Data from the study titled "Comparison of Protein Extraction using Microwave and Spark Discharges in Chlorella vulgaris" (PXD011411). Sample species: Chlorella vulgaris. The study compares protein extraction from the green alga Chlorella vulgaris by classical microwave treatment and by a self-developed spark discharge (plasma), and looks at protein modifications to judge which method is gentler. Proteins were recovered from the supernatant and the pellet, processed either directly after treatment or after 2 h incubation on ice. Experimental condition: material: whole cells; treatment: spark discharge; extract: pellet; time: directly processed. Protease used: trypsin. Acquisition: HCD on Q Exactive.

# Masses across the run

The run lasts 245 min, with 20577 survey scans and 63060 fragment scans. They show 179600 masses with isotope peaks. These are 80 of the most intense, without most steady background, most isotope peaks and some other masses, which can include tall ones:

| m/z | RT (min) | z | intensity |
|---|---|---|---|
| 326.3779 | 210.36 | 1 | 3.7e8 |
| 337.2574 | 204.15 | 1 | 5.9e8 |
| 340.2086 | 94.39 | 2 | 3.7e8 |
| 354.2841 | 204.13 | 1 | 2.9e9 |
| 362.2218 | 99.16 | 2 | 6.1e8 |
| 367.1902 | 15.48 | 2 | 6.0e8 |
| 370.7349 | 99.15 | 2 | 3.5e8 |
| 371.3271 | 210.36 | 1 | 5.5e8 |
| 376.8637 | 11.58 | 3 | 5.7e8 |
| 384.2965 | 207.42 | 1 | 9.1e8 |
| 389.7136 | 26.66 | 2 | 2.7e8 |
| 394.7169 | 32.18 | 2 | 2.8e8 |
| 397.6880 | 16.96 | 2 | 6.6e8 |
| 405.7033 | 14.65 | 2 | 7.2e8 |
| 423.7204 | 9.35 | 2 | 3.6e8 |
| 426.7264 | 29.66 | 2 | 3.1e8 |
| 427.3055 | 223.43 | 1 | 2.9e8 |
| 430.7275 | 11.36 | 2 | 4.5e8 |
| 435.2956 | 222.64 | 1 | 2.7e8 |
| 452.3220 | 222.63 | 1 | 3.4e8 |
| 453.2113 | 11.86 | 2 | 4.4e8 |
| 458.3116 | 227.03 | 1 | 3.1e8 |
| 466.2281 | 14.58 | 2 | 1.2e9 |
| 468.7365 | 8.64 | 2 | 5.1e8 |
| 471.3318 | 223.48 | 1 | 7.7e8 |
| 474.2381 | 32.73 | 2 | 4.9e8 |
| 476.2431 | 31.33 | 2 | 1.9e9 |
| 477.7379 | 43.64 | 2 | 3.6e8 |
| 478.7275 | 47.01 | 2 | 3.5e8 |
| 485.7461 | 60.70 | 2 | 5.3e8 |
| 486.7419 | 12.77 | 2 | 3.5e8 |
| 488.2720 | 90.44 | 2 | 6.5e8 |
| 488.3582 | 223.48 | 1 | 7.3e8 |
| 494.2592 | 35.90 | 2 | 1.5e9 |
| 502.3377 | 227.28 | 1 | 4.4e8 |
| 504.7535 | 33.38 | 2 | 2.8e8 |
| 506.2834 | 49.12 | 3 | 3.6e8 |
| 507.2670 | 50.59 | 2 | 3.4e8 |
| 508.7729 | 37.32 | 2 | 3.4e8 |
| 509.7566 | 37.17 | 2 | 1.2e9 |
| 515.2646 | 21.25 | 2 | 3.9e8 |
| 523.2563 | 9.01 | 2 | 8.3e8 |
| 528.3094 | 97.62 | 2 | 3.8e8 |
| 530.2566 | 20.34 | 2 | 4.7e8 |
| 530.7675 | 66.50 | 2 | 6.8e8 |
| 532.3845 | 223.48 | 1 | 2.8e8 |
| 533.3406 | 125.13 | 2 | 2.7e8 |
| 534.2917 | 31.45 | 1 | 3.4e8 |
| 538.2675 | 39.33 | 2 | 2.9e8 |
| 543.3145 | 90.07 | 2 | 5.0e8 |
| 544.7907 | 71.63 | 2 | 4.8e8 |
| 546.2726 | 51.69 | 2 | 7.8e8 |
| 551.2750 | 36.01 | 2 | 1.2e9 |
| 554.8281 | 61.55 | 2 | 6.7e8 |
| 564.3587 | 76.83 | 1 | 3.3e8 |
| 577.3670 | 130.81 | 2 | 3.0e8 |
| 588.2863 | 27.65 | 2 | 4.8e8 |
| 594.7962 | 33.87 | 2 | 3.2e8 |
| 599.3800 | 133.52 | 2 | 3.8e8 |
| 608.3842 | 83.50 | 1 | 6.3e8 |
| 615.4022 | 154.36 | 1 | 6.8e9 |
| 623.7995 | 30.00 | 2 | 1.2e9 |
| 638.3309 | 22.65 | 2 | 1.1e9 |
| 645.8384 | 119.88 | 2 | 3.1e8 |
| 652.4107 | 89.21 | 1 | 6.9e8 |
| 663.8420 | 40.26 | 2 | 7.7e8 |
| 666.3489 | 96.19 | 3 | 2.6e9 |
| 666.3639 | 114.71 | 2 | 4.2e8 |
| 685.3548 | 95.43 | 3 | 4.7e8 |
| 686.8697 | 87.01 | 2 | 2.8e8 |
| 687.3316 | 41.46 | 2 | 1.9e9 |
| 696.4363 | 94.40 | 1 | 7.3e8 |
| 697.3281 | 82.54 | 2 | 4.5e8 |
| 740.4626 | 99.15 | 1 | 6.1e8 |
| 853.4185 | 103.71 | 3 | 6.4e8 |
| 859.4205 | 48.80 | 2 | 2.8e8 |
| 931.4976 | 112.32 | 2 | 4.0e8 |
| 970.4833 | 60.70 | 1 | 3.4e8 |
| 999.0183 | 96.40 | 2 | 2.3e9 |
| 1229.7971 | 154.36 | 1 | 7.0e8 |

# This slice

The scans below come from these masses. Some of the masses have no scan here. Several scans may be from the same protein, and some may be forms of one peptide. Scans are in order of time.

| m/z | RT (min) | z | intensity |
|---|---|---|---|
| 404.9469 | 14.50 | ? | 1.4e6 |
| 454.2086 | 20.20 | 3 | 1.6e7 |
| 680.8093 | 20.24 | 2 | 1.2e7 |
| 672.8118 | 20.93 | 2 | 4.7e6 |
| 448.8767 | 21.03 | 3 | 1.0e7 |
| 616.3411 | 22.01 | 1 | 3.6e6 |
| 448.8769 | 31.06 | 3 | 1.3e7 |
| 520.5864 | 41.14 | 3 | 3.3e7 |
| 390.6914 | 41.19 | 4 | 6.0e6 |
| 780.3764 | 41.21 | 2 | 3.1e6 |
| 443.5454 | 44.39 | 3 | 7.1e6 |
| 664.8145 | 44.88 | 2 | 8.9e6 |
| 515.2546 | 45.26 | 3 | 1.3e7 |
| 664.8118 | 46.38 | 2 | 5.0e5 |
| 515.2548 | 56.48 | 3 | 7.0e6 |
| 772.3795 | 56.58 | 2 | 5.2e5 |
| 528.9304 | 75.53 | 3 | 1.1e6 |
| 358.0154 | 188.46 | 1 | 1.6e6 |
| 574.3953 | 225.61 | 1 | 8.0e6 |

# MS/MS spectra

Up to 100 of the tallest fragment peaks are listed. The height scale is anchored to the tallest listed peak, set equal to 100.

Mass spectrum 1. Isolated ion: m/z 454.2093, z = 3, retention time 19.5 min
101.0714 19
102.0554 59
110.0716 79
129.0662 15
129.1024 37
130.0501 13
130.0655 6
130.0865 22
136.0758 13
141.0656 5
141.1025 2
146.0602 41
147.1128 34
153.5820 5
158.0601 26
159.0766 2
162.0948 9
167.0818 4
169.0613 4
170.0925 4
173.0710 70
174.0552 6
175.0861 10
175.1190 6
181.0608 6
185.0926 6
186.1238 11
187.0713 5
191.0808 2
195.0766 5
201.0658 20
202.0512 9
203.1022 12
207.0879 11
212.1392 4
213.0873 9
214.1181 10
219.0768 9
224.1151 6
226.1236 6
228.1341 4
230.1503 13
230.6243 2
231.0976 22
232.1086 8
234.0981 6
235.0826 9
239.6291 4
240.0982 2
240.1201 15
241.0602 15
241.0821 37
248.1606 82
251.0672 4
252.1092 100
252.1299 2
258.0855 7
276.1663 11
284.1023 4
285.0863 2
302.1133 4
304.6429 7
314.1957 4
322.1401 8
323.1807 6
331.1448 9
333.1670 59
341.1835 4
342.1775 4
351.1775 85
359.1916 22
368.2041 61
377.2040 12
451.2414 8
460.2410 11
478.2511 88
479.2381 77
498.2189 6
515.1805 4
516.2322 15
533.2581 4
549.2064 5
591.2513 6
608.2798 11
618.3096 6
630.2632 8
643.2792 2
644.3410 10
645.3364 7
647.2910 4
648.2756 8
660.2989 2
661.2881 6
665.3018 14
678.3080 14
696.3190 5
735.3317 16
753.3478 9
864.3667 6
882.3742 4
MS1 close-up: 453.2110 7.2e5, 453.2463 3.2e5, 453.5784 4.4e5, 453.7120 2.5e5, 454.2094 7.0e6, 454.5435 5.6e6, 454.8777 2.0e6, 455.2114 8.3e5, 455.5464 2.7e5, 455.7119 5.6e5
Fragment ions: y1 +K = 147.1128 | y2 +T = 248.1606 | y3 +E = 377.2040 | y4 +T = 478.2511 | y4^2 = 239.6291 | y5 +W(diox) = 696.3190 | y6 +G = 753.3478 | b2 +HN = 252.1092 | b3 +V = 351.1775 | b4 +Q = 479.2381 | b4^2 = 240.1201 | b5 +E = 608.2798 | b5^2 = 304.6429 | b6 +G = 665.3018 | y1-H2O = 129.1024 | y1-NH3 = 130.0865 | y2-H2O = 230.1503 | y3-H2O = 359.1916 | y4-H2O = 460.2410 | y4-H2O^2 = 230.6243 | y5-H2O = 678.3080 | y6-H2O = 735.3317 | y7-H2O = 864.3667 | b2-H2O = 234.0981 | b2-NH3 = 235.0826 | b3-H2O = 333.1670 | b5-NH3 = 591.2513 | b6-H2O = 647.2910 | b6-NH3 = 648.2756 | a2 = 224.1151 | a3 = 323.1807 | a4 = 451.2414 | int(EG-CO) = 159.0766 | int(EG-H2O) = 169.0613 | int(NV-CO) = 186.1238 | int(EG) = 187.0713 | int(TE-CO) = 203.1022 | int(TE-H2O) = 213.0873 | int(NV) = 214.1181 | int(VQ) = 228.1341 | int(TE) = 231.0976 | int(NVQ) = 342.1775 | imm(Q) = 101.0714 | imm(E) = 102.0554 | imm(H) = 110.0716
Ranking:
#1 HNVQEGW(diox)TETK (very likely, 90%)
Protein: Antifreeze protein (hiC12, Q9SLP7)

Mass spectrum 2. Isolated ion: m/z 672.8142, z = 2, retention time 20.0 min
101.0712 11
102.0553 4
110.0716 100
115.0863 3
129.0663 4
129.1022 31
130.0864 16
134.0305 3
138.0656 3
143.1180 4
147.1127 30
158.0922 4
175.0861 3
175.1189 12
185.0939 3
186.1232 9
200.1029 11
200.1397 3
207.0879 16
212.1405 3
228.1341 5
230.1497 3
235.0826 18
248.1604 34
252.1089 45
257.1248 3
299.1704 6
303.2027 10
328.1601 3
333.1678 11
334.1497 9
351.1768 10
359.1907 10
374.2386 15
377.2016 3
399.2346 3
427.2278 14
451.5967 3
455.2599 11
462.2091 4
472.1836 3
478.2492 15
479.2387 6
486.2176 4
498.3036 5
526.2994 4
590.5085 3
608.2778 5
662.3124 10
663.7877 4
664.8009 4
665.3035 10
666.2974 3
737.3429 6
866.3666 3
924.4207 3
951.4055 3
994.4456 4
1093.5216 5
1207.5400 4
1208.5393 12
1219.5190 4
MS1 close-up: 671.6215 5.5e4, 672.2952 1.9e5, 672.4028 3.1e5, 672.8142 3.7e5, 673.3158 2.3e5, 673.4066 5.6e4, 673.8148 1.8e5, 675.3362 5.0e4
Compared with scan 1, this peptide measures about 15.99 Da lighter. The peaks in common include that scan's b3, b4, b5, b6, y1, y2, y3 and y4. Moved by the same mass: scan 1's y6 to 737.3429.
Fragment ions: y1 +K = 147.1127 | y2 +T = 248.1604 | y3 +E = 377.2016 | y4 +T = 478.2492 | y6 +GW(ox) = 737.3429 | y8 +QE = 994.4456 | y9 +V = 1093.5216 | b2 +HN = 252.1089 | b3 +V = 351.1768 | b4 +Q = 479.2387 | b5 +E = 608.2778 | b6 +G = 665.3035 | y1-H2O = 129.1022 | y1-NH3 = 130.0864 | y2-H2O = 230.1497 | y3-H2O = 359.1907 | y5-H2O = 662.3124 | b2-NH3 = 235.0826 | b3-H2O = 333.1678 | b3-NH3 = 334.1497 | b4-NH3 = 462.2091 | int(VQ-CO) = 200.1397 | int(VQ) = 228.1341 | imm(Q) = 101.0712 | imm(E) = 102.0553 | imm(H) = 110.0716
Ranking:
#1 HNVQEGW(ox)TETK (very likely, 90%)
Protein: Antifreeze protein (hiC12, Q9SLP7)

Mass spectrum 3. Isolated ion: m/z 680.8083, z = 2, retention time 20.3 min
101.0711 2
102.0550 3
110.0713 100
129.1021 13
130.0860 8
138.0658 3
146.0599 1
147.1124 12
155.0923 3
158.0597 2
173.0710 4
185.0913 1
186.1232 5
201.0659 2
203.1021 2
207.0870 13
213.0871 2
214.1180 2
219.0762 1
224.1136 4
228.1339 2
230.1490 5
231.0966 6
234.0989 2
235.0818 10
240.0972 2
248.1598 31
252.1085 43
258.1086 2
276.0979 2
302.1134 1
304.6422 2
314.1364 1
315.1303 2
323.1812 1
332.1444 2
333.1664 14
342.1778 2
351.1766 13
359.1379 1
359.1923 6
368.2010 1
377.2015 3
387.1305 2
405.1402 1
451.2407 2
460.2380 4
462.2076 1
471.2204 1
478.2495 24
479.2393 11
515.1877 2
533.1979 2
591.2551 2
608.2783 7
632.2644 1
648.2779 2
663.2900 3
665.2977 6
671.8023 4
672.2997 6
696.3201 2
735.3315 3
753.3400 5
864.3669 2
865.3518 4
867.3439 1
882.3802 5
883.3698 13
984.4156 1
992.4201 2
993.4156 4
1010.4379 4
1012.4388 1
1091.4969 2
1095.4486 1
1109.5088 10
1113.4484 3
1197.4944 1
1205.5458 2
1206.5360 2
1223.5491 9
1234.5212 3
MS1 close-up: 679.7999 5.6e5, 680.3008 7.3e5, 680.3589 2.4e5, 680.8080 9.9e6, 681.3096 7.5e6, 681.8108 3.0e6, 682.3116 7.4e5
The same neutral mass as scan 1, in a different charge state. Recurring here: scan 1's b5^2, b6, y1, y2, y3, y4, y5 and y6.
Fragment ions: y1 +K = 147.1124 | y2 +T = 248.1598 | y3 +E = 377.2015 | y4 +T = 478.2495 | y5 +W(diox) = 696.3201 | y6 +G = 753.3400 | y7 +E = 882.3802 | y8 +Q = 1010.4379 | y9 +V = 1109.5088 | y10 +N = 1223.5491 | b2 +HN = 252.1085 | b3 +V = 351.1766 | b4 +Q = 479.2393 | b5 +E = 608.2783 | b5^2 = 304.6422 | b6 +G = 665.2977 | b7 +W(diox) = 883.3698 | b8 +T = 984.4156 | b9 +E = 1113.4484 | y1-H2O = 129.1021 | y1-NH3 = 130.0860 | y2-H2O = 230.1490 | y3-H2O = 359.1923 | y4-H2O = 460.2380 | y6-H2O = 735.3315 | y7-H2O = 864.3669 | y8-H2O = 992.4201 | y8-NH3 = 993.4156 | y9-H2O = 1091.4969 | y10-H2O = 1205.5458 | b2-H2O = 234.0989 | b2-NH3 = 235.0818 | b3-H2O = 333.1664 | b4-NH3 = 462.2076 | b5-NH3 = 591.2551 | b6-NH3 = 648.2779 | b7-H2O = 865.3518 | b9-H2O = 1095.4486 | a2 = 224.1136 | a3 = 323.1812 | a4 = 451.2407 | p-H2O^2 = 671.8023 | p-NH3^2 = 672.2997 | int(NV-CO) = 186.1232 | int(TE-CO) = 203.1021 | int(TE-H2O) = 213.0871 | int(NV) = 214.1180 | int(VQ) = 228.1339 | int(TE) = 231.0966 | int(QE-H2O) = 240.0972 | int(QE) = 258.1086 | int(GW(diox)) = 276.0979 | int(TET-H2O) = 314.1364 | int(QEG) = 315.1303 | int(TET) = 332.1444 | int(NVQ) = 342.1778 | int(EGW(diox)-H2O) = 387.1305 | int(EGW(diox)) = 405.1402 | int(NVQE) = 471.2204 | int(QEGW(diox)) = 533.1979 | imm(Q) = 101.0711 | imm(E) = 102.0550 | imm(H) = 110.0713
Ranking:
#1 HNVQEGW(diox)TETK (very likely, 90%)
Protein: Antifreeze protein (hiC12, Q9SLP7)

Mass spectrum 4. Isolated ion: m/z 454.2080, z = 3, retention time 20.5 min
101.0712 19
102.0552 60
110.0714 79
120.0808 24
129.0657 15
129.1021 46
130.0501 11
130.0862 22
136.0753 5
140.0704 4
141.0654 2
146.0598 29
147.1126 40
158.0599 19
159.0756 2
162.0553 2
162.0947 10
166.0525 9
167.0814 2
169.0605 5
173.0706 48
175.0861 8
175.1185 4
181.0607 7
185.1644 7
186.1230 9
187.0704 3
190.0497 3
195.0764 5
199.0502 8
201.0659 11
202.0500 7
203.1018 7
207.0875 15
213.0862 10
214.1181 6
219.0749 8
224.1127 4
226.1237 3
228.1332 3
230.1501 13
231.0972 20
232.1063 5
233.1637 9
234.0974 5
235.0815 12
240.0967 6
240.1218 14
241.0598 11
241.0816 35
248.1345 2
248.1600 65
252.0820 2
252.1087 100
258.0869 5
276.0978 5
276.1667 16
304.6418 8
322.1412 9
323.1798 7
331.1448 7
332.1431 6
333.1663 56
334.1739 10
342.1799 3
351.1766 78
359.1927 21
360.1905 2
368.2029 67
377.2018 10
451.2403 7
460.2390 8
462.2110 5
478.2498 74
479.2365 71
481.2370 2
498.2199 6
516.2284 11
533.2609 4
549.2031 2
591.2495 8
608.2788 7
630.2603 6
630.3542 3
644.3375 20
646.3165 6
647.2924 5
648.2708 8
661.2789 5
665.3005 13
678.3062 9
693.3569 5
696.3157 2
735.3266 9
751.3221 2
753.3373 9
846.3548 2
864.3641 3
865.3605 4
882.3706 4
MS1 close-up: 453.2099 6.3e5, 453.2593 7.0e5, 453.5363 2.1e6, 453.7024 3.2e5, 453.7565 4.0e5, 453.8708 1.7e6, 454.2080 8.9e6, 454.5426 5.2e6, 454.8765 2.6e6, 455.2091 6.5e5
Same neutral mass as scan 3, in a different charge state and at about the same time. Shared peaks include that scan's b6, y1, y2, y3, y4, y5, y6 and y7.
Fragment ions: y1 +K = 147.1126 | y2 +T = 248.1600 | y3 +E = 377.2018 | y4 +T = 478.2498 | y5 +W(diox) = 696.3157 | y6 +G = 753.3373 | y7 +E = 882.3706 | b2 +HN = 252.1087 | b3 +V = 351.1766 | b4 +Q = 479.2365 | b4^2 = 240.1218 | b5 +E = 608.2788 | b5^2 = 304.6418 | b6 +G = 665.3005 | y1-H2O = 129.1021 | y1-NH3 = 130.0862 | y2-H2O = 230.1501 | y3-H2O = 359.1927 | y4-H2O = 460.2390 | y5-H2O = 678.3062 | y6-H2O = 735.3266 | y7-H2O = 864.3641 | b2-H2O = 234.0974 | b2-NH3 = 235.0815 | b3-H2O = 333.1663 | b4-NH3 = 462.2110 | b5-NH3 = 591.2495 | b6-H2O = 647.2924 | b6-NH3 = 648.2708 | b7-H2O = 865.3605 | a2 = 224.1127 | a3 = 323.1798 | a4 = 451.2403 | int(EG-CO) = 159.0756 | int(EG-H2O) = 169.0605 | int(NV-CO) = 186.1230 | int(EG) = 187.0704 | int(TE-CO) = 203.1018 | int(TE-H2O) = 213.0862 | int(NV) = 214.1181 | int(VQ) = 228.1332 | int(TE) = 231.0972 | int(GW(diox)) = 276.0978 | int(TET) = 332.1431 | imm(Q) = 101.0712 | imm(E) = 102.0552 | imm(H) = 110.0714
Ranking:
#1 HNVQEGW(diox)TETK (very likely, 90%)
Protein: Antifreeze protein (hiC12, Q9SLP7)

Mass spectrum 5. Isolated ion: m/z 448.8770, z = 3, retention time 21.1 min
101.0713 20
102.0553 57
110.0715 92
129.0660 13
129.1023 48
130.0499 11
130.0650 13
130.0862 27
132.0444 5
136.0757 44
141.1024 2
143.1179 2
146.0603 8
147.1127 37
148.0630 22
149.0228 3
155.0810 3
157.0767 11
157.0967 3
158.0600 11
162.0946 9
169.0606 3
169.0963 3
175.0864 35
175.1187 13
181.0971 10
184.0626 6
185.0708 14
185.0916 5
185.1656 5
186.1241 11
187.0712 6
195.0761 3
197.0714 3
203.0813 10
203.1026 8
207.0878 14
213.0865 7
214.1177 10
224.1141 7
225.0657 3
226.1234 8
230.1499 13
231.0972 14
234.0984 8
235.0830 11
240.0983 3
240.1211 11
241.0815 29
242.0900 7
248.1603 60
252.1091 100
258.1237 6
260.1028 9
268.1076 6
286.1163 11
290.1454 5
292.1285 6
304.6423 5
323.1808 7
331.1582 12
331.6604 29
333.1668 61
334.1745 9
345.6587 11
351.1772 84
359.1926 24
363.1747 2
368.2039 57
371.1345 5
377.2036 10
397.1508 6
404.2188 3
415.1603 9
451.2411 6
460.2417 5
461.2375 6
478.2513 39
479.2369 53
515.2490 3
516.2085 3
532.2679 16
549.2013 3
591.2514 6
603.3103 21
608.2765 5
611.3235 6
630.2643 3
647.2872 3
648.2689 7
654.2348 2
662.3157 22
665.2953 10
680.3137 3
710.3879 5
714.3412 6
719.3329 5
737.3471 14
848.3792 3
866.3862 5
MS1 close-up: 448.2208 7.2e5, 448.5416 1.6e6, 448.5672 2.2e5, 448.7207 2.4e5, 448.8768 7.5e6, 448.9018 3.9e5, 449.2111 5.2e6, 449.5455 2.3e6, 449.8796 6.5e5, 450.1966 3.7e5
Same neutral mass as scan 2, in a different charge state. The peaks in common include scan 2's b4, b5, b6, y1, y2, y3, y4 and y6.
Fragment ions: y1 +K = 147.1127 | y2 +T = 248.1603 | y3 +E = 377.2036 | y4 +T = 478.2513 | y6 +GW(ox) = 737.3471 | y7 +E = 866.3862 | b2 +HN = 252.1091 | b3 +V = 351.1772 | b4 +Q = 479.2369 | b4^2 = 240.1211 | b5 +E = 608.2765 | b5^2 = 304.6423 | b6 +G = 665.2953 | y1-H2O = 129.1023 | y1-NH3 = 130.0862 | y2-H2O = 230.1499 | y3-H2O = 359.1926 | y4-H2O = 460.2417 | y5-H2O = 662.3157 | y5-H2O^2 = 331.6604 | y6-H2O = 719.3329 | y7-H2O = 848.3792 | b2-H2O = 234.0984 | b2-NH3 = 235.0830 | b3-H2O = 333.1668 | b5-NH3 = 591.2514 | b6-H2O = 647.2872 | b6-NH3 = 648.2689 | a2 = 224.1141 | a3 = 323.1808 | a4 = 451.2411 | int(EG-H2O) = 169.0606 | int(NV-CO) = 186.1241 | int(EG) = 187.0712 | int(TE-CO) = 203.1026 | int(TE-H2O) = 213.0865 | int(NV) = 214.1177 | int(TE) = 231.0972 | int(GW(ox)) = 260.1028 | imm(Q) = 101.0713 | imm(E) = 102.0553 | imm(H) = 110.0715
Ranking:
#1 HNVQEGW(ox)TETK (very likely, 90%)
Protein: Antifreeze protein (hiC12, Q9SLP7)

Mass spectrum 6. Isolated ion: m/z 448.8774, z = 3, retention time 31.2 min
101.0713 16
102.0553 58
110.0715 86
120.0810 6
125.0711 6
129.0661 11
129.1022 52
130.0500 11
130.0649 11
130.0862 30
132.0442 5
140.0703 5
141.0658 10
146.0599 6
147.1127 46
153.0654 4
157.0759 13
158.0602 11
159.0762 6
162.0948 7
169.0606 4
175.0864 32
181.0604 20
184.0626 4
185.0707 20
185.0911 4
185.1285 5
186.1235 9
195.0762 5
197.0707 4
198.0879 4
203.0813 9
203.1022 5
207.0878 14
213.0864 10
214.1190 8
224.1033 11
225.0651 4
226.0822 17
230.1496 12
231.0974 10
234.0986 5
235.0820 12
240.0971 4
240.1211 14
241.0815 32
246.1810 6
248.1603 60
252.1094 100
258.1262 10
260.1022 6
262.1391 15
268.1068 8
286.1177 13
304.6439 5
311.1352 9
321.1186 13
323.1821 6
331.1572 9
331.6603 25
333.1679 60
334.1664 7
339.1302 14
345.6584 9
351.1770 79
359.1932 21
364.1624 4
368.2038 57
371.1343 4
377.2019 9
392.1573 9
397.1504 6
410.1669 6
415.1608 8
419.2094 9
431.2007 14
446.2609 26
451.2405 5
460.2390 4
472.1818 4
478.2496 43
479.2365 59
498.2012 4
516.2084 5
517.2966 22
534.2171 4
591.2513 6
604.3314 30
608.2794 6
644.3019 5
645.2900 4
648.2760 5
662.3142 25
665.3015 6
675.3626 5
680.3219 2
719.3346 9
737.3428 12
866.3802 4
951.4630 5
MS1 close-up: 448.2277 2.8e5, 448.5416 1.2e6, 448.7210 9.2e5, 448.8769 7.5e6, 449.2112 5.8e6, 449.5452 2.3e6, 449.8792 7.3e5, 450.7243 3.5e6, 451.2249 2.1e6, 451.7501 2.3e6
Same precursor as scan 5, but 10 min later. Recurring here: scan 5's b5^2, b6, y1, y2, y3, y4, y6 and y7.
Fragment ions: y1 +K = 147.1127 | y2 +T = 248.1603 | y3 +E = 377.2019 | y4 +T = 478.2496 | y5 +W(ox) = 680.3219 | y6 +G = 737.3428 | y7 +E = 866.3802 | b2 +HN = 252.1094 | b3 +V = 351.1770 | b4 +Q = 479.2365 | b4^2 = 240.1211 | b5 +E = 608.2794 | b5^2 = 304.6439 | b6 +G = 665.3015 | y1-H2O = 129.1022 | y1-NH3 = 130.0862 | y2-H2O = 230.1496 | y3-H2O = 359.1932 | y4-H2O = 460.2390 | y5-H2O = 662.3142 | y5-H2O^2 = 331.6603 | y6-H2O = 719.3346 | b2-H2O = 234.0986 | b2-NH3 = 235.0820 | b3-H2O = 333.1679 | b5-NH3 = 591.2513 | b6-NH3 = 648.2760 | a3 = 323.1821 | a4 = 451.2405 | int(NV-CO) = 186.1235 | int(TE-CO) = 203.1022 | int(TE-H2O) = 213.0864 | int(NV) = 214.1190 | int(TE) = 231.0974 | int(GW(ox)) = 260.1022 | int(W(ox)TET) = 534.2171 | imm(Q) = 101.0713 | imm(E) = 102.0553 | imm(H) = 110.0715
Ranking:
#1 HNVQEGW(ox)TETK (very likely, 90%)
Protein: Antifreeze protein (hiC12, Q9SLP7)

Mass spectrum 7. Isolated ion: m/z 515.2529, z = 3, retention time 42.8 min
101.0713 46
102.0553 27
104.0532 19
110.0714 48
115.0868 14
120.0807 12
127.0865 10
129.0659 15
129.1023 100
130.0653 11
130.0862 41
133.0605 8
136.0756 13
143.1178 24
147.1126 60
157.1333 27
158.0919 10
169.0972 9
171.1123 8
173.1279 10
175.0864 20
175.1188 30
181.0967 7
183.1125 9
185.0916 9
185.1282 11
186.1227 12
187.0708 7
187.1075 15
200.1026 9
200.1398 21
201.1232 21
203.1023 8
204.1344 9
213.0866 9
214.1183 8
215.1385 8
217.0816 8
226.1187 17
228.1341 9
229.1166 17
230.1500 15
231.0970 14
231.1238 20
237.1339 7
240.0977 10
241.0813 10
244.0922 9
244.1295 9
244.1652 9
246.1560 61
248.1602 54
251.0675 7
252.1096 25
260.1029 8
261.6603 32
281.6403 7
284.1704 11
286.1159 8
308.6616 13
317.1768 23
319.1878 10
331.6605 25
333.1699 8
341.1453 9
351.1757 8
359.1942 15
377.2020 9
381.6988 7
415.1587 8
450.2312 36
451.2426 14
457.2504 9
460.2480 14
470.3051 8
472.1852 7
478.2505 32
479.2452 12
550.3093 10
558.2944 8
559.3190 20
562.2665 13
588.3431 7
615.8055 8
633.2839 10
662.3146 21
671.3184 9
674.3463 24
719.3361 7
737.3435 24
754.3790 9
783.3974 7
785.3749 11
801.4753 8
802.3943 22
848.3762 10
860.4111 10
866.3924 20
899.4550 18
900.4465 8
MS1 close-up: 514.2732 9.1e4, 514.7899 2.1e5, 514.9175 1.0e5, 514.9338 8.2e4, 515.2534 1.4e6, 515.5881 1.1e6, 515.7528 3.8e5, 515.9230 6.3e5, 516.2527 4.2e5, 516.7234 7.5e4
Compared with scan 2, this peptide measures about 199.12 Da heavier. Shared peaks include that scan's y1, y2, y3, y4 and y6. Moved by the same mass: scan 2's b2 to 451.2426 (b4 here), b3 to 550.3093 (b5 here).
Fragment ions: y1 +K = 147.1126 | y2 +T = 248.1602 | y3 +E = 377.2020 | y4 +T = 478.2505 | y6 +GW(ox) = 737.3435 | y7 +E = 866.3924 | b2 +AK = 200.1398 | b4 +HN = 451.2426 | b5 +V = 550.3093 | y1-H2O = 129.1023 | y1-NH3 = 130.0862 | y2-H2O = 230.1500 | y3-H2O = 359.1942 | y5-H2O = 662.3146 | y5-H2O^2 = 331.6605 | y6-H2O = 719.3361 | y7-H2O = 848.3762 | b2-NH3 = 183.1125 | b3-H2O = 319.1878 | int(HNV) = 351.1757 | imm(Q) = 101.0713 | imm(E) = 102.0553 | imm(H) = 110.0714
Ranking:
#1 AKHNVQEGW(ox)TETK (likely, 75%)
Protein: Antifreeze protein (hiC12, Q9SLP7), if the peptide is right

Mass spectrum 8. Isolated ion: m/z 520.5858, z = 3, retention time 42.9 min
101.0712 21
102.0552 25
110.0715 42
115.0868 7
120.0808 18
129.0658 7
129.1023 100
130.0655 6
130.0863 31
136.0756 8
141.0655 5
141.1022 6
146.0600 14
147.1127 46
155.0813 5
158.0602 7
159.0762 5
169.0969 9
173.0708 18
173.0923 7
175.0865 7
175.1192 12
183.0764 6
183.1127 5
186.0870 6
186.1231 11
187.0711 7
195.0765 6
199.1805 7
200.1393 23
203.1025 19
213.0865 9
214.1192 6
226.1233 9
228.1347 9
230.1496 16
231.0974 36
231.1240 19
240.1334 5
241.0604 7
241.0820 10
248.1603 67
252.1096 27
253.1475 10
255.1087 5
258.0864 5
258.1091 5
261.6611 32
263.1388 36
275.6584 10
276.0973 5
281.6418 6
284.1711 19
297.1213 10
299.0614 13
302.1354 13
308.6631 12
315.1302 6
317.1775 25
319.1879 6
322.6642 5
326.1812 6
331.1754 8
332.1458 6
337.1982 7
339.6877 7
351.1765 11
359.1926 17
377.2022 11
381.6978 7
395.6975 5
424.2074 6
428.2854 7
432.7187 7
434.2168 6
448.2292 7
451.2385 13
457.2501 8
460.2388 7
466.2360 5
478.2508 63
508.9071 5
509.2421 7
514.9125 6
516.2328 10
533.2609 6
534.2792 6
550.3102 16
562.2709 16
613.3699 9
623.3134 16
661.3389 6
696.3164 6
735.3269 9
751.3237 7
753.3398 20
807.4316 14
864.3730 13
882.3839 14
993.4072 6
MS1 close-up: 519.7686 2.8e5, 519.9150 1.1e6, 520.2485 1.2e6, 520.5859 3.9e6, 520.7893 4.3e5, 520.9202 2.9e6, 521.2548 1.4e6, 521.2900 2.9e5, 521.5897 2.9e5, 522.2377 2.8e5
Compared with scan 1, the neutral mass is about 199.13 Da heavier. The peaks in common include that scan's y1, y2, y3, y4, y5 and y6. Moved by the same mass, divided by the ion's charge: scan 1's b2 to 451.2385 (b4 here), b3 to 550.3102 (b5 here), b4^2 to 339.6877 (b6^2 here).
Fragment ions: y1 +K = 147.1127 | y2 +T = 248.1603 | y3 +E = 377.2022 | y4 +T = 478.2508 | y5 +W(diox) = 696.3164 | y6 +G = 753.3398 | y7 +E = 882.3839 | b2 +AK = 200.1393 | b3 +H = 337.1982 | b4 +N = 451.2385 | b4^2 = 226.1233 | b5 +V = 550.3102 | b5^2 = 275.6584 | b6^2 +Q = 339.6877 | b8^2 +EG = 432.7187 | y1-H2O = 129.1023 | y1-NH3 = 130.0863 | y2-H2O = 230.1496 | y3-H2O = 359.1926 | y4-H2O = 460.2388 | y6-H2O = 735.3269 | y7-H2O = 864.3730 | y8-NH3 = 993.4072 | b2-NH3 = 183.1127 | b3-H2O = 319.1879 | b4-NH3 = 434.2168 | b6-NH3 = 661.3389 | b6-NH3^2 = 331.1754 | b7-NH3^2 = 395.6975 | b8-NH3^2 = 424.2074 | p-NH3^3 = 514.9125 | int(QEG-H2O) = 297.1213 | int(QEG) = 315.1302 | int(TET) = 332.1458 | int(HNV) = 351.1765 | imm(Q) = 101.0712 | imm(E) = 102.0552 | imm(H) = 110.0715
Ranking:
#1 AKHNVQEGW(diox)TETK (very likely, 90%)
Protein: Antifreeze protein (hiC12, Q9SLP7)

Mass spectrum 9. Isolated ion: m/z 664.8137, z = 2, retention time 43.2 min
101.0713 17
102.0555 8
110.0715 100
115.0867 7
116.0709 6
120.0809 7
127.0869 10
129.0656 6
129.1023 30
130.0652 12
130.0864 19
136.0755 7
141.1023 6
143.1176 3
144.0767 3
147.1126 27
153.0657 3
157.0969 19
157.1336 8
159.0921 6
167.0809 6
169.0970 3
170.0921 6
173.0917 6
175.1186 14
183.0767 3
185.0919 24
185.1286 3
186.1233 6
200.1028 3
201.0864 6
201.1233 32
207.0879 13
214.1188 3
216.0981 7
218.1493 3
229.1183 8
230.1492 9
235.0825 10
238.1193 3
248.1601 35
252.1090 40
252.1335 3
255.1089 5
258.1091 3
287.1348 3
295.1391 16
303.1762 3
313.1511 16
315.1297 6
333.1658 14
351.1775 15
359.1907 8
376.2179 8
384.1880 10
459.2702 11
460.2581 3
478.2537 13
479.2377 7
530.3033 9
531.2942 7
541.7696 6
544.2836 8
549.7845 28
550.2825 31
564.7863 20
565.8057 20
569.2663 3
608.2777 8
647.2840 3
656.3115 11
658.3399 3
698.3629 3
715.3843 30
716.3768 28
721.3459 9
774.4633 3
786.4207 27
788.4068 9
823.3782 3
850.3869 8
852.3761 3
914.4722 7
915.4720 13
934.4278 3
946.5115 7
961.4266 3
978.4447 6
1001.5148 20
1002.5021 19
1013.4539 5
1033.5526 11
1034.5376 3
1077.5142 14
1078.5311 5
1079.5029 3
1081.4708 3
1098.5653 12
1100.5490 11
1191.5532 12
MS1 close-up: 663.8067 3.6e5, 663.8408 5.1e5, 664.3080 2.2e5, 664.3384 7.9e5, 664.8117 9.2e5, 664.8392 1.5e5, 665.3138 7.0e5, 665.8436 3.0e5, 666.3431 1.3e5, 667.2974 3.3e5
Compared with scan 5, the neutral mass is about 16.00 Da lighter. The peaks in common include scan 5's b2, b3, b4, b5, y1, y2 and y4. Shifted by that mass: that scan's y6 to 721.3459, y7 to 850.3869.
Fragment ions: y1 +K = 147.1126 | y2 +T = 248.1601 | y4 +TE = 478.2537 | y6 +GW = 721.3459 | y7 +E = 850.3869 | y8 +Q = 978.4447 | y9 +V = 1077.5142 | y10 +N = 1191.5532 | b2 +HN = 252.1090 | b3 +V = 351.1775 | b4 +Q = 479.2377 | b5 +E = 608.2777 | b9 = 1081.4708 | y1-H2O = 129.1023 | y1-NH3 = 130.0864 | y2-H2O = 230.1492 | y3-H2O = 359.1907 | y8-NH3 = 961.4266 | b2-NH3 = 235.0825 | b3-H2O = 333.1658 | b6-H2O = 647.2840 | b8-H2O = 934.4278 | p-NH3^2 = 656.3115 | int(QEG) = 315.1297 | imm(Q) = 101.0713 | imm(E) = 102.0555 | imm(H) = 110.0715 | imm(W) = 159.0921
Ranking:
#1 HNVQEGWTETK (near certain, 99%)
Protein: Antifreeze protein (hiC12, Q9SLP7)
Probably co-isolated: DLPSQAGQAGVQR, 2+, precursor 663.84. Ions: y1 = 175.1186 | b2 = 229.1183 | y2 = 303.1762 | y4 = 459.2702 | y5 = 530.3033 | y7 = 715.3843 | y8 = 786.4207 | y10 = 1001.5148 | y11 = 1098.5653

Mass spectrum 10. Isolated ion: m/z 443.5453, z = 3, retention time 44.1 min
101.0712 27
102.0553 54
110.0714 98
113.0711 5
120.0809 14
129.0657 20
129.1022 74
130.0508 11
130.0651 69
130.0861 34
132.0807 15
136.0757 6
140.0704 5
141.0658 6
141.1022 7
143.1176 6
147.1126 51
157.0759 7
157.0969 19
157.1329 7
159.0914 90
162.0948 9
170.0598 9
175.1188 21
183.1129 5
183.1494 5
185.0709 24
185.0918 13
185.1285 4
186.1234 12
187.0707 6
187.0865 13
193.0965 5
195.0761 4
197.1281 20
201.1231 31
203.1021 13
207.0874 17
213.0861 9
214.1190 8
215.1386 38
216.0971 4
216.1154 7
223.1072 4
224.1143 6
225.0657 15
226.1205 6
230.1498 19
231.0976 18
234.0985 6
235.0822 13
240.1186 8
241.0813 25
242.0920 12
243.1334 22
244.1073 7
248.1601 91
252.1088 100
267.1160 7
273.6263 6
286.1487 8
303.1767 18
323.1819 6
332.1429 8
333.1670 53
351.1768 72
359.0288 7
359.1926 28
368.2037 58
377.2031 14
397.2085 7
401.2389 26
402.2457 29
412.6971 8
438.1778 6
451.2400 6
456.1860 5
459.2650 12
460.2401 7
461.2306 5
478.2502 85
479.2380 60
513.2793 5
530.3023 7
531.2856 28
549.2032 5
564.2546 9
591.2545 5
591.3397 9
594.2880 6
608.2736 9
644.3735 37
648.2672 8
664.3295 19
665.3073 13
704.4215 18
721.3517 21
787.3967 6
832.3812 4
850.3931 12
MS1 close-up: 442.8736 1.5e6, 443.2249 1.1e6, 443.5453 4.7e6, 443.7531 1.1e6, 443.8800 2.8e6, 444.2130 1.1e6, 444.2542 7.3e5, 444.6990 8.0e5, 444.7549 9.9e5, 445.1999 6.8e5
Same neutral mass as scan 9, in a different charge state. Shared peaks include scan 9's b3, b4, b5, y1, y2, y4, y6 and y7.
Fragment ions: y1 +K = 147.1126 | y2 +T = 248.1601 | y3 +E = 377.2031 | y4 +T = 478.2502 | y5 +W = 664.3295 | y6 +G = 721.3517 | y7 +E = 850.3931 | b2 +HN = 252.1088 | b3 +V = 351.1768 | b4 +Q = 479.2380 | b4^2 = 240.1186 | b5 +E = 608.2736 | y1-H2O = 129.1022 | y1-NH3 = 130.0861 | y2-H2O = 230.1498 | y3-H2O = 359.1926 | y4-H2O = 460.2401 | y7-H2O = 832.3812 | b2-H2O = 234.0985 | b2-NH3 = 235.0822 | b3-H2O = 333.1670 | b5-NH3 = 591.2545 | b6-NH3 = 648.2672 | a2 = 224.1143 | a3 = 323.1819 | a4 = 451.2400 | int(NV-CO) = 186.1234 | int(EG) = 187.0707 | int(TE-CO) = 203.1021 | int(TE-H2O) = 213.0861 | int(NV) = 214.1190 | int(TE) = 231.0976 | int(GW) = 244.1073 | int(TET) = 332.1429 | imm(Q) = 101.0712 | imm(E) = 102.0553 | imm(H) = 110.0714 | imm(W) = 159.0914
Ranking:
#1 HNVQEGWTETK (near certain, 99%)
Protein: Antifreeze protein (hiC12, Q9SLP7)

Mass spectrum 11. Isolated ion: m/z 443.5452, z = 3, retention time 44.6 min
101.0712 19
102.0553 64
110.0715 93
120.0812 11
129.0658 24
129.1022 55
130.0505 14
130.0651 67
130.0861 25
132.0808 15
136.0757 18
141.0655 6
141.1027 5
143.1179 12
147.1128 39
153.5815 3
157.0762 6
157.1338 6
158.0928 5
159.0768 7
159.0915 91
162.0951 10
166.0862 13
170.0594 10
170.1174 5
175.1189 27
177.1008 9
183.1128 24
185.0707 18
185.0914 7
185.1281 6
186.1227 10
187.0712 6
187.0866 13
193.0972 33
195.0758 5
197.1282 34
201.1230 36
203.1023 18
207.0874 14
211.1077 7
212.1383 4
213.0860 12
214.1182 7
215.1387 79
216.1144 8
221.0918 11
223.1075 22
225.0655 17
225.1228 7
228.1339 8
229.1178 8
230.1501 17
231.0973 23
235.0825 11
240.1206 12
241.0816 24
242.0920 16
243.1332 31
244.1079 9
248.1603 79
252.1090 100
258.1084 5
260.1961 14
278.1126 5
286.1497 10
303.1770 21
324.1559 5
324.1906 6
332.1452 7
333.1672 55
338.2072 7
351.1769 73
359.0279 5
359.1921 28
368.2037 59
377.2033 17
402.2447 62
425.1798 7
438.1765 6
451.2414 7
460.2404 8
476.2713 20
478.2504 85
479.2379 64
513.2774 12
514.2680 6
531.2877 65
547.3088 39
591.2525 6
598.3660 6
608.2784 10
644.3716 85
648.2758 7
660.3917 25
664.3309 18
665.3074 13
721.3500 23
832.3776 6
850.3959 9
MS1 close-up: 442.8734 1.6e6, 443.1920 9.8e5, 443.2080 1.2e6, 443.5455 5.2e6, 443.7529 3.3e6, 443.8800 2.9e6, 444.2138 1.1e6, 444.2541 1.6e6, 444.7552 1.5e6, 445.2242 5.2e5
Same precursor as scan 10. Shared peaks include scan 10's b5, y1, y2, y3, y4, y5, y6 and y7.
Fragment ions: y1 +K = 147.1128 | y2 +T = 248.1603 | y3 +E = 377.2033 | y4 +T = 478.2504 | y5 +W = 664.3309 | y6 +G = 721.3500 | y7 +E = 850.3959 | b2 +HN = 252.1090 | b3 +V = 351.1769 | b4 +Q = 479.2379 | b4^2 = 240.1206 | b5 +E = 608.2784 | y1-H2O = 129.1022 | y1-NH3 = 130.0861 | y2-H2O = 230.1501 | y3-H2O = 359.1921 | y4-H2O = 460.2404 | y5-NH3^2 = 324.1559 | y7-H2O = 832.3776 | b2-NH3 = 235.0825 | b3-H2O = 333.1672 | b5-NH3 = 591.2525 | b6-NH3 = 648.2758 | a4 = 451.2414 | int(TET) = 332.1452 | imm(Q) = 101.0712 | imm(E) = 102.0553 | imm(H) = 110.0715 | imm(W) = 159.0915
Ranking:
#1 HNVQEGWTETK (near certain, 99%)
Protein: Antifreeze protein (hiC12, Q9SLP7)

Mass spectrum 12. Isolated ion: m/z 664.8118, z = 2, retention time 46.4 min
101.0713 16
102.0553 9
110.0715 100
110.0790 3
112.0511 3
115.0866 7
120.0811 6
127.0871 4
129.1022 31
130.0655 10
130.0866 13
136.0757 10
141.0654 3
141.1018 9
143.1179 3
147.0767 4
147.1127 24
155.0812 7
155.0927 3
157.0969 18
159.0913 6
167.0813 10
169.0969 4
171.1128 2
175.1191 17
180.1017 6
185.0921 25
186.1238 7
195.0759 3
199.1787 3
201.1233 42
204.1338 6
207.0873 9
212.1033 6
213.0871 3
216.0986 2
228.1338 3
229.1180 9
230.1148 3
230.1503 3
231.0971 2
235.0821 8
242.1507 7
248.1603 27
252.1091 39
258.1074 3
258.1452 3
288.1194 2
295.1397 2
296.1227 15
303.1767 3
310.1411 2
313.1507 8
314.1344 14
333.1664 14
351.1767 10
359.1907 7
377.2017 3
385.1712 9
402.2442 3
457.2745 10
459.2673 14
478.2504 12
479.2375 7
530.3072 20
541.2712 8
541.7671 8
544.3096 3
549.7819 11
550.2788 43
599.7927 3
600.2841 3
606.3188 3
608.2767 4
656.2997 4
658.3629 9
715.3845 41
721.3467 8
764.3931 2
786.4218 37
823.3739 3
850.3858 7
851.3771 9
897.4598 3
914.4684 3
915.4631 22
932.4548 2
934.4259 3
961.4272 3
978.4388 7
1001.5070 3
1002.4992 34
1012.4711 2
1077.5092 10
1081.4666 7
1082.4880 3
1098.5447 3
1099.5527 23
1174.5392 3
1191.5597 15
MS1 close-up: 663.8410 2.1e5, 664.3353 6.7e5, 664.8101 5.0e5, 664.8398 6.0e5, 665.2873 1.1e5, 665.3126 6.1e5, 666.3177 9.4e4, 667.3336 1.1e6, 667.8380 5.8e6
The same precursor as scan 9, but 3 min later. The peaks in common include scan 9's y1, y2, y4, y6, y7, y8, y9 and y10.
Fragment ions: y1 +K = 147.1127 | y2 +T = 248.1603 | y3 +E = 377.2017 | y4 +T = 478.2504 | y6 +GW = 721.3467 | y7 +E = 850.3858 | y8 +Q = 978.4388 | y9 +V = 1077.5092 | y10 +N = 1191.5597 | b2 +HN = 252.1091 | b3 +V = 351.1767 | b4 +Q = 479.2375 | b5 +E = 608.2767 | b7 +GW = 851.3771 | b9 +TE = 1081.4666 | y1-H2O = 129.1022 | y1-NH3 = 130.0866 | y2-H2O = 230.1503 | y3-H2O = 359.1907 | y8-NH3 = 961.4272 | y10-NH3 = 1174.5392 | b2-NH3 = 235.0821 | b3-H2O = 333.1664 | b8-H2O = 934.4259 | p-NH3^2 = 656.2997 | imm(Q) = 101.0713 | imm(E) = 102.0553 | imm(H) = 110.0715 | imm(W) = 159.0913
Ranking:
#1 HNVQEGWTETK (near certain, 99%)
Protein: Antifreeze protein (hiC12, Q9SLP7)

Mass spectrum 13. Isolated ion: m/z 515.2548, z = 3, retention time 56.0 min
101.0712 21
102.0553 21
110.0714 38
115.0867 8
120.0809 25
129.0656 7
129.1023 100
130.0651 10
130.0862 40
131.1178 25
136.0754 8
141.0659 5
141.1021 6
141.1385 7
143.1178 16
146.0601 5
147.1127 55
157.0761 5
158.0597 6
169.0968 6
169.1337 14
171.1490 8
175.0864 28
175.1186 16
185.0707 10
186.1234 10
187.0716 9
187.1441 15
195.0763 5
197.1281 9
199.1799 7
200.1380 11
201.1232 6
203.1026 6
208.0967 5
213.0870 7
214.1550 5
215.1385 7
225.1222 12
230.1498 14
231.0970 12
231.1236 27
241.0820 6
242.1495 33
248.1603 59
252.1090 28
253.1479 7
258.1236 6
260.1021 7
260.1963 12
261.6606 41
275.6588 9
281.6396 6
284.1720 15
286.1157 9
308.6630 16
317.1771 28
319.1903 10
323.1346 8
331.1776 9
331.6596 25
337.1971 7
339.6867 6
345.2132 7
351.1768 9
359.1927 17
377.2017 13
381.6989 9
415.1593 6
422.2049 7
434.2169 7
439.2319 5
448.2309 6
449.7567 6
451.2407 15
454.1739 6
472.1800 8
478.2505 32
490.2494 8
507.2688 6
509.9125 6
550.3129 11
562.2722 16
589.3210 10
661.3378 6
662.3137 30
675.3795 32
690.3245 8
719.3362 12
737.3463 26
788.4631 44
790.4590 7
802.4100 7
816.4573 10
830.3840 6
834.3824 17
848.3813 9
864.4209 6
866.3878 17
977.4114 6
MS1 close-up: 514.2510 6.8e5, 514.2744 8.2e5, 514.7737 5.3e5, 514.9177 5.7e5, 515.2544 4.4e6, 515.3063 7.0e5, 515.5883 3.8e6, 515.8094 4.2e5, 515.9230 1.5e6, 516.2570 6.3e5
Relative to scan 2, the neutral mass is about 199.13 Da heavier. Recurring here: scan 2's y1, y2, y3, y4 and y6. Moved by the same mass: scan 2's b2 to 451.2407 (b4 here), b3 to 550.3129 (b5 here), b6 to 864.4209 (b8 here).
Fragment ions: y1 +K = 147.1127 | y2 +T = 248.1603 | y3 +E = 377.2017 | y4 +T = 478.2505 | y6 +GW(ox) = 737.3463 | y7 +E = 866.3878 | b2 +AK = 200.1380 | b3 +H = 337.1971 | b4 +N = 451.2407 | b5 +V = 550.3129 | b5^2 = 275.6588 | b6^2 +Q = 339.6867 | b8 +EG = 864.4209 | y1-H2O = 129.1023 | y1-NH3 = 130.0862 | y2-H2O = 230.1498 | y3-H2O = 359.1927 | y5-H2O = 662.3137 | y5-H2O^2 = 331.6596 | y6-H2O = 719.3362 | y7-H2O = 848.3813 | y8-NH3 = 977.4114 | b3-H2O = 319.1903 | b4-NH3 = 434.2169 | b6-NH3 = 661.3378 | b6-NH3^2 = 331.1776 | b12-H2O^2 = 690.3245 | int(HNV) = 351.1768 | imm(Q) = 101.0712 | imm(E) = 102.0553 | imm(H) = 110.0714
Ranking:
#1 AKHNVQEGW(ox)TETK (very likely, 90%)
Protein: Antifreeze protein (hiC12, Q9SLP7)

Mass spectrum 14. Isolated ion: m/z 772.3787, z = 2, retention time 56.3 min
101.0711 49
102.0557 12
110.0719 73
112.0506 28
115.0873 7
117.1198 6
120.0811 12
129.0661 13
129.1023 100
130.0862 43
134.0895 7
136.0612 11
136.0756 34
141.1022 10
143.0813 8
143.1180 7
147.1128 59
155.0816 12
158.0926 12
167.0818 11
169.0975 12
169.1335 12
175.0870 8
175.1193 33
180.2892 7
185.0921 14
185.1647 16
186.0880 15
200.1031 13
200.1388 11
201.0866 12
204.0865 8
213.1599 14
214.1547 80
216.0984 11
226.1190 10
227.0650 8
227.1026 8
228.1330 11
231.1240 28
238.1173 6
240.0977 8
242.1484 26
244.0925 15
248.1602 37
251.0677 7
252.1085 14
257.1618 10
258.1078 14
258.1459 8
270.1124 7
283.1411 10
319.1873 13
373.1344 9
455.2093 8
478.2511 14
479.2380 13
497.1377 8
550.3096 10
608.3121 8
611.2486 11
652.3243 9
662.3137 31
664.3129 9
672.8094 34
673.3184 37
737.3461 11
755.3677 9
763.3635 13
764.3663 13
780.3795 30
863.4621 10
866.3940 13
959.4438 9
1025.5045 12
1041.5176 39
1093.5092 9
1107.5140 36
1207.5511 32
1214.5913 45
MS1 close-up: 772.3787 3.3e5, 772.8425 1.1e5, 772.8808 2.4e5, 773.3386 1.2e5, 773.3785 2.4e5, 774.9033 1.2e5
The same neutral mass as scan 13, in a different charge state and at about the same time. Recurring here: scan 13's b2, b5, y1, y2, y4, y6 and y7.
Fragment ions: y1 +K = 147.1128 | y2 +T = 248.1602 | y4 +TE = 478.2511 | y6 +GW(ox) = 737.3461 | y7 +E = 866.3940 | y9 +VQ = 1093.5092 | y10 +N = 1207.5511 | y11^2 +H = 672.8094 | b2 +AK = 200.1388 | b5 +HNV = 550.3096 | y1-H2O = 129.1023 | y1-NH3 = 130.0862 | y5-H2O = 662.3137 | b3-H2O = 319.1873 | p-H2O^2 = 763.3635 | int(HNVQ) = 479.2380 | imm(Q) = 101.0711 | imm(E) = 102.0557 | imm(H) = 110.0719
Ranking:
#1 AKHNVQEGW(ox)TETK (likely, 75%)
Protein: Antifreeze protein (hiC12, Q9SLP7), if the peptide is right

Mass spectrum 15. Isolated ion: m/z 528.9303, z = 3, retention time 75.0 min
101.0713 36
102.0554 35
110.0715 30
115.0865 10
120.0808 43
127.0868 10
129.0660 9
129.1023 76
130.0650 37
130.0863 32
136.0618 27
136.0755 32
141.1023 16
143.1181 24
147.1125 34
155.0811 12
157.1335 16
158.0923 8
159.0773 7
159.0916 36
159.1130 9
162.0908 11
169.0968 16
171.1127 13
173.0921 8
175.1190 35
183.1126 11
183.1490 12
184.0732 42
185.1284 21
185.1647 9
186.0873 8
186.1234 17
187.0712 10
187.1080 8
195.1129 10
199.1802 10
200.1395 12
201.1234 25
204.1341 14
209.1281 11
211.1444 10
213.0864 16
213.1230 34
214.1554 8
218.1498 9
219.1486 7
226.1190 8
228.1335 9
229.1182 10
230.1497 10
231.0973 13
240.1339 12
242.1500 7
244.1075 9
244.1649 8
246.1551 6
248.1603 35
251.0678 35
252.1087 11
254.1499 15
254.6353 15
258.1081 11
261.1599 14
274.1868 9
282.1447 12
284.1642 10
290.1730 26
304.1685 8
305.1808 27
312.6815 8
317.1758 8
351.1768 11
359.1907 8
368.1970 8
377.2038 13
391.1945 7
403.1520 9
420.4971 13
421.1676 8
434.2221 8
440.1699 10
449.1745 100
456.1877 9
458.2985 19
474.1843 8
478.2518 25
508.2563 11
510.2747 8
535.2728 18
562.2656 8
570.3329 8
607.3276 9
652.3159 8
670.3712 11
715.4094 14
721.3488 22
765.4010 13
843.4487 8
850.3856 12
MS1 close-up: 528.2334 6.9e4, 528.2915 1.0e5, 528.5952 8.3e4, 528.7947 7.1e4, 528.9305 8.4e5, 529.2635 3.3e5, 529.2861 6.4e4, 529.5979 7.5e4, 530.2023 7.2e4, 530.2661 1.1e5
Fragment ions: y1 +K = 147.1125 | y2 +T = 248.1603 | y3 +E = 377.2038 | y4 +T = 478.2518 | y6 +GW = 721.3488 | y7 +E = 850.3856 | b2 +AK = 200.1395 | b4 +H(cam)N = 508.2563 | b4^2 = 254.6353 | b5 +V = 607.3276 | b5^2 = 304.1685 | b6^2 +Q = 368.1970 | y1-H2O = 129.1023 | y1-NH3 = 130.0863 | y2-H2O = 230.1497 | y3-H2O = 359.1907 | b2-NH3 = 183.1126 | imm(Q) = 101.0713 | imm(E) = 102.0554 | imm(H) = 110.0715 | imm(W) = 159.0916
Ranking:
#1 AKH(cam)NVQEGWTETK (toss-up, 45%)
#2 (cam)-AKHNVQEGWTETK (long shot, 20%)
Same sequence; the site is what is uncertain.
Protein: Antifreeze protein (hiC12, Q9SLP7), if the peptide is right

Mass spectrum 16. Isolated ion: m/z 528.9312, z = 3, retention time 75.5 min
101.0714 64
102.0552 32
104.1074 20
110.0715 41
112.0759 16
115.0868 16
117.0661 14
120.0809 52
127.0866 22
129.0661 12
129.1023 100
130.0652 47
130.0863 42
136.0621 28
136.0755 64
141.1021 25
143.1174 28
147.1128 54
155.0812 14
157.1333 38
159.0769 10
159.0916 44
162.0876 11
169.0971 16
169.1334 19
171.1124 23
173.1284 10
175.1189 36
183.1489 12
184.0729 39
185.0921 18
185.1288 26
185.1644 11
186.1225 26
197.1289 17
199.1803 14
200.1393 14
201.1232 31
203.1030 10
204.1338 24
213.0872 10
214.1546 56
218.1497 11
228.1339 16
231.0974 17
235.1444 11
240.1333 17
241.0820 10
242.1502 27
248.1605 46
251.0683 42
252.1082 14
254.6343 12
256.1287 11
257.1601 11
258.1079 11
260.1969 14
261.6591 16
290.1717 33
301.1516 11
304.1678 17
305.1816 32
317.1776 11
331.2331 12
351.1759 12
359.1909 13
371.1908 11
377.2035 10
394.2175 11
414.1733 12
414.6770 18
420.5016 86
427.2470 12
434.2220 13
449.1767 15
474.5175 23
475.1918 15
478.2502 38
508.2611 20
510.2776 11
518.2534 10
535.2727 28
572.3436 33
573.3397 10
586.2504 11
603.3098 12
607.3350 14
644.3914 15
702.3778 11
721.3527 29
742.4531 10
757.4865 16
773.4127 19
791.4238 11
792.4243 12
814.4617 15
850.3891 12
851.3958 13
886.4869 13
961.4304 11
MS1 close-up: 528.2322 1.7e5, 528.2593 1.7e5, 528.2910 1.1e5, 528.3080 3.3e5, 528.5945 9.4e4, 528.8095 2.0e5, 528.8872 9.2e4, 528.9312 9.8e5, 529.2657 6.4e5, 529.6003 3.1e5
Against scan 8, the neutral mass is about 25.04 Da heavier. Recurring here: that scan's y1, y2, y3 and y4. Shifted by that mass: that scan's y5 to 721.3527 (y6 here).
Fragment ions: y1 +K = 147.1128 | y2 +T = 248.1605 | y3 +E = 377.2035 | y4 +T = 478.2502 | y6 +GW = 721.3527 | y7 +E = 850.3891 | b1 +(cam)-A = 129.0661 | b2 +K = 257.1601 | b3 +H = 394.2175 | b4 +N = 508.2611 | b4^2 = 254.6343 | b5 +V = 607.3350 | b5^2 = 304.1678 | y1-H2O = 129.1023 | y1-NH3 = 130.0863 | y3-H2O = 359.1909 | y8-NH3 = 961.4304 | b2-NH3 = 240.1333 | b2-H2O^2 = 120.0809 | a1 = 101.0714 | int(HNV) = 351.1759 | imm(E) = 102.0552 | imm(H) = 110.0715 | imm(W) = 159.0916
Ranking:
#1 (cam)-AKHNVQEGWTETK (likely, 75%)
#2 AKH(cam)NVQEGWTETK (long shot, 10%)
Same sequence; the site is what is uncertain.
Protein: Antifreeze protein (hiC12, Q9SLP7)

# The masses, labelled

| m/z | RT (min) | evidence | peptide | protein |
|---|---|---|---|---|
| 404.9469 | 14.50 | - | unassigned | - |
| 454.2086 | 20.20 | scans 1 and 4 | HNVQEGW(diox)TETK | hiC12 |
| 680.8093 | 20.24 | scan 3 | HNVQEGW(diox)TETK | hiC12 |
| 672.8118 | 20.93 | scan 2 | HNVQEGW(ox)TETK | hiC12 |
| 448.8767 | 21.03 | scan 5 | HNVQEGW(ox)TETK | hiC12 |
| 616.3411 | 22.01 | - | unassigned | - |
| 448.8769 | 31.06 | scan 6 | HNVQEGW(ox)TETK | hiC12 |
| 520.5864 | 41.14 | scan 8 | AKHNVQEGW(diox)TETK | hiC12 |
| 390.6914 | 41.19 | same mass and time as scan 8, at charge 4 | AKHNVQEGW(diox)TETK | hiC12 |
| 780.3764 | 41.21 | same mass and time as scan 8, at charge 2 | AKHNVQEGW(diox)TETK | hiC12 |
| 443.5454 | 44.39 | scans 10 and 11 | HNVQEGWTETK | hiC12 |
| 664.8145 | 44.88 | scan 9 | HNVQEGWTETK | hiC12 |
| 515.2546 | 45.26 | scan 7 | AKHNVQEGW(ox)TETK (uncertain) | hiC12, if the peptide is right |
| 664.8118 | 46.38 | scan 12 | HNVQEGWTETK | hiC12 |
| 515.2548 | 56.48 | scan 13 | AKHNVQEGW(ox)TETK | hiC12 |
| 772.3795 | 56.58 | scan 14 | AKHNVQEGW(ox)TETK (uncertain) | hiC12, if the peptide is right |
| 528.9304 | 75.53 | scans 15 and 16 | (cam)-AKHNVQEGWTETK (site uncertain) | hiC12 |
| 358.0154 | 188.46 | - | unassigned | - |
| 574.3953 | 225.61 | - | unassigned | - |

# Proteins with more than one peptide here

- Scans 1, 2, 3, 4, 5, 6, 8, 9, 10, 11, 12, 13 and 16: 2 peptides of Antifreeze protein (hiC12, Q9SLP7). These scans cover residues 80-92 of its 104 residues. Scans 7, 14 and 15 may belong here too.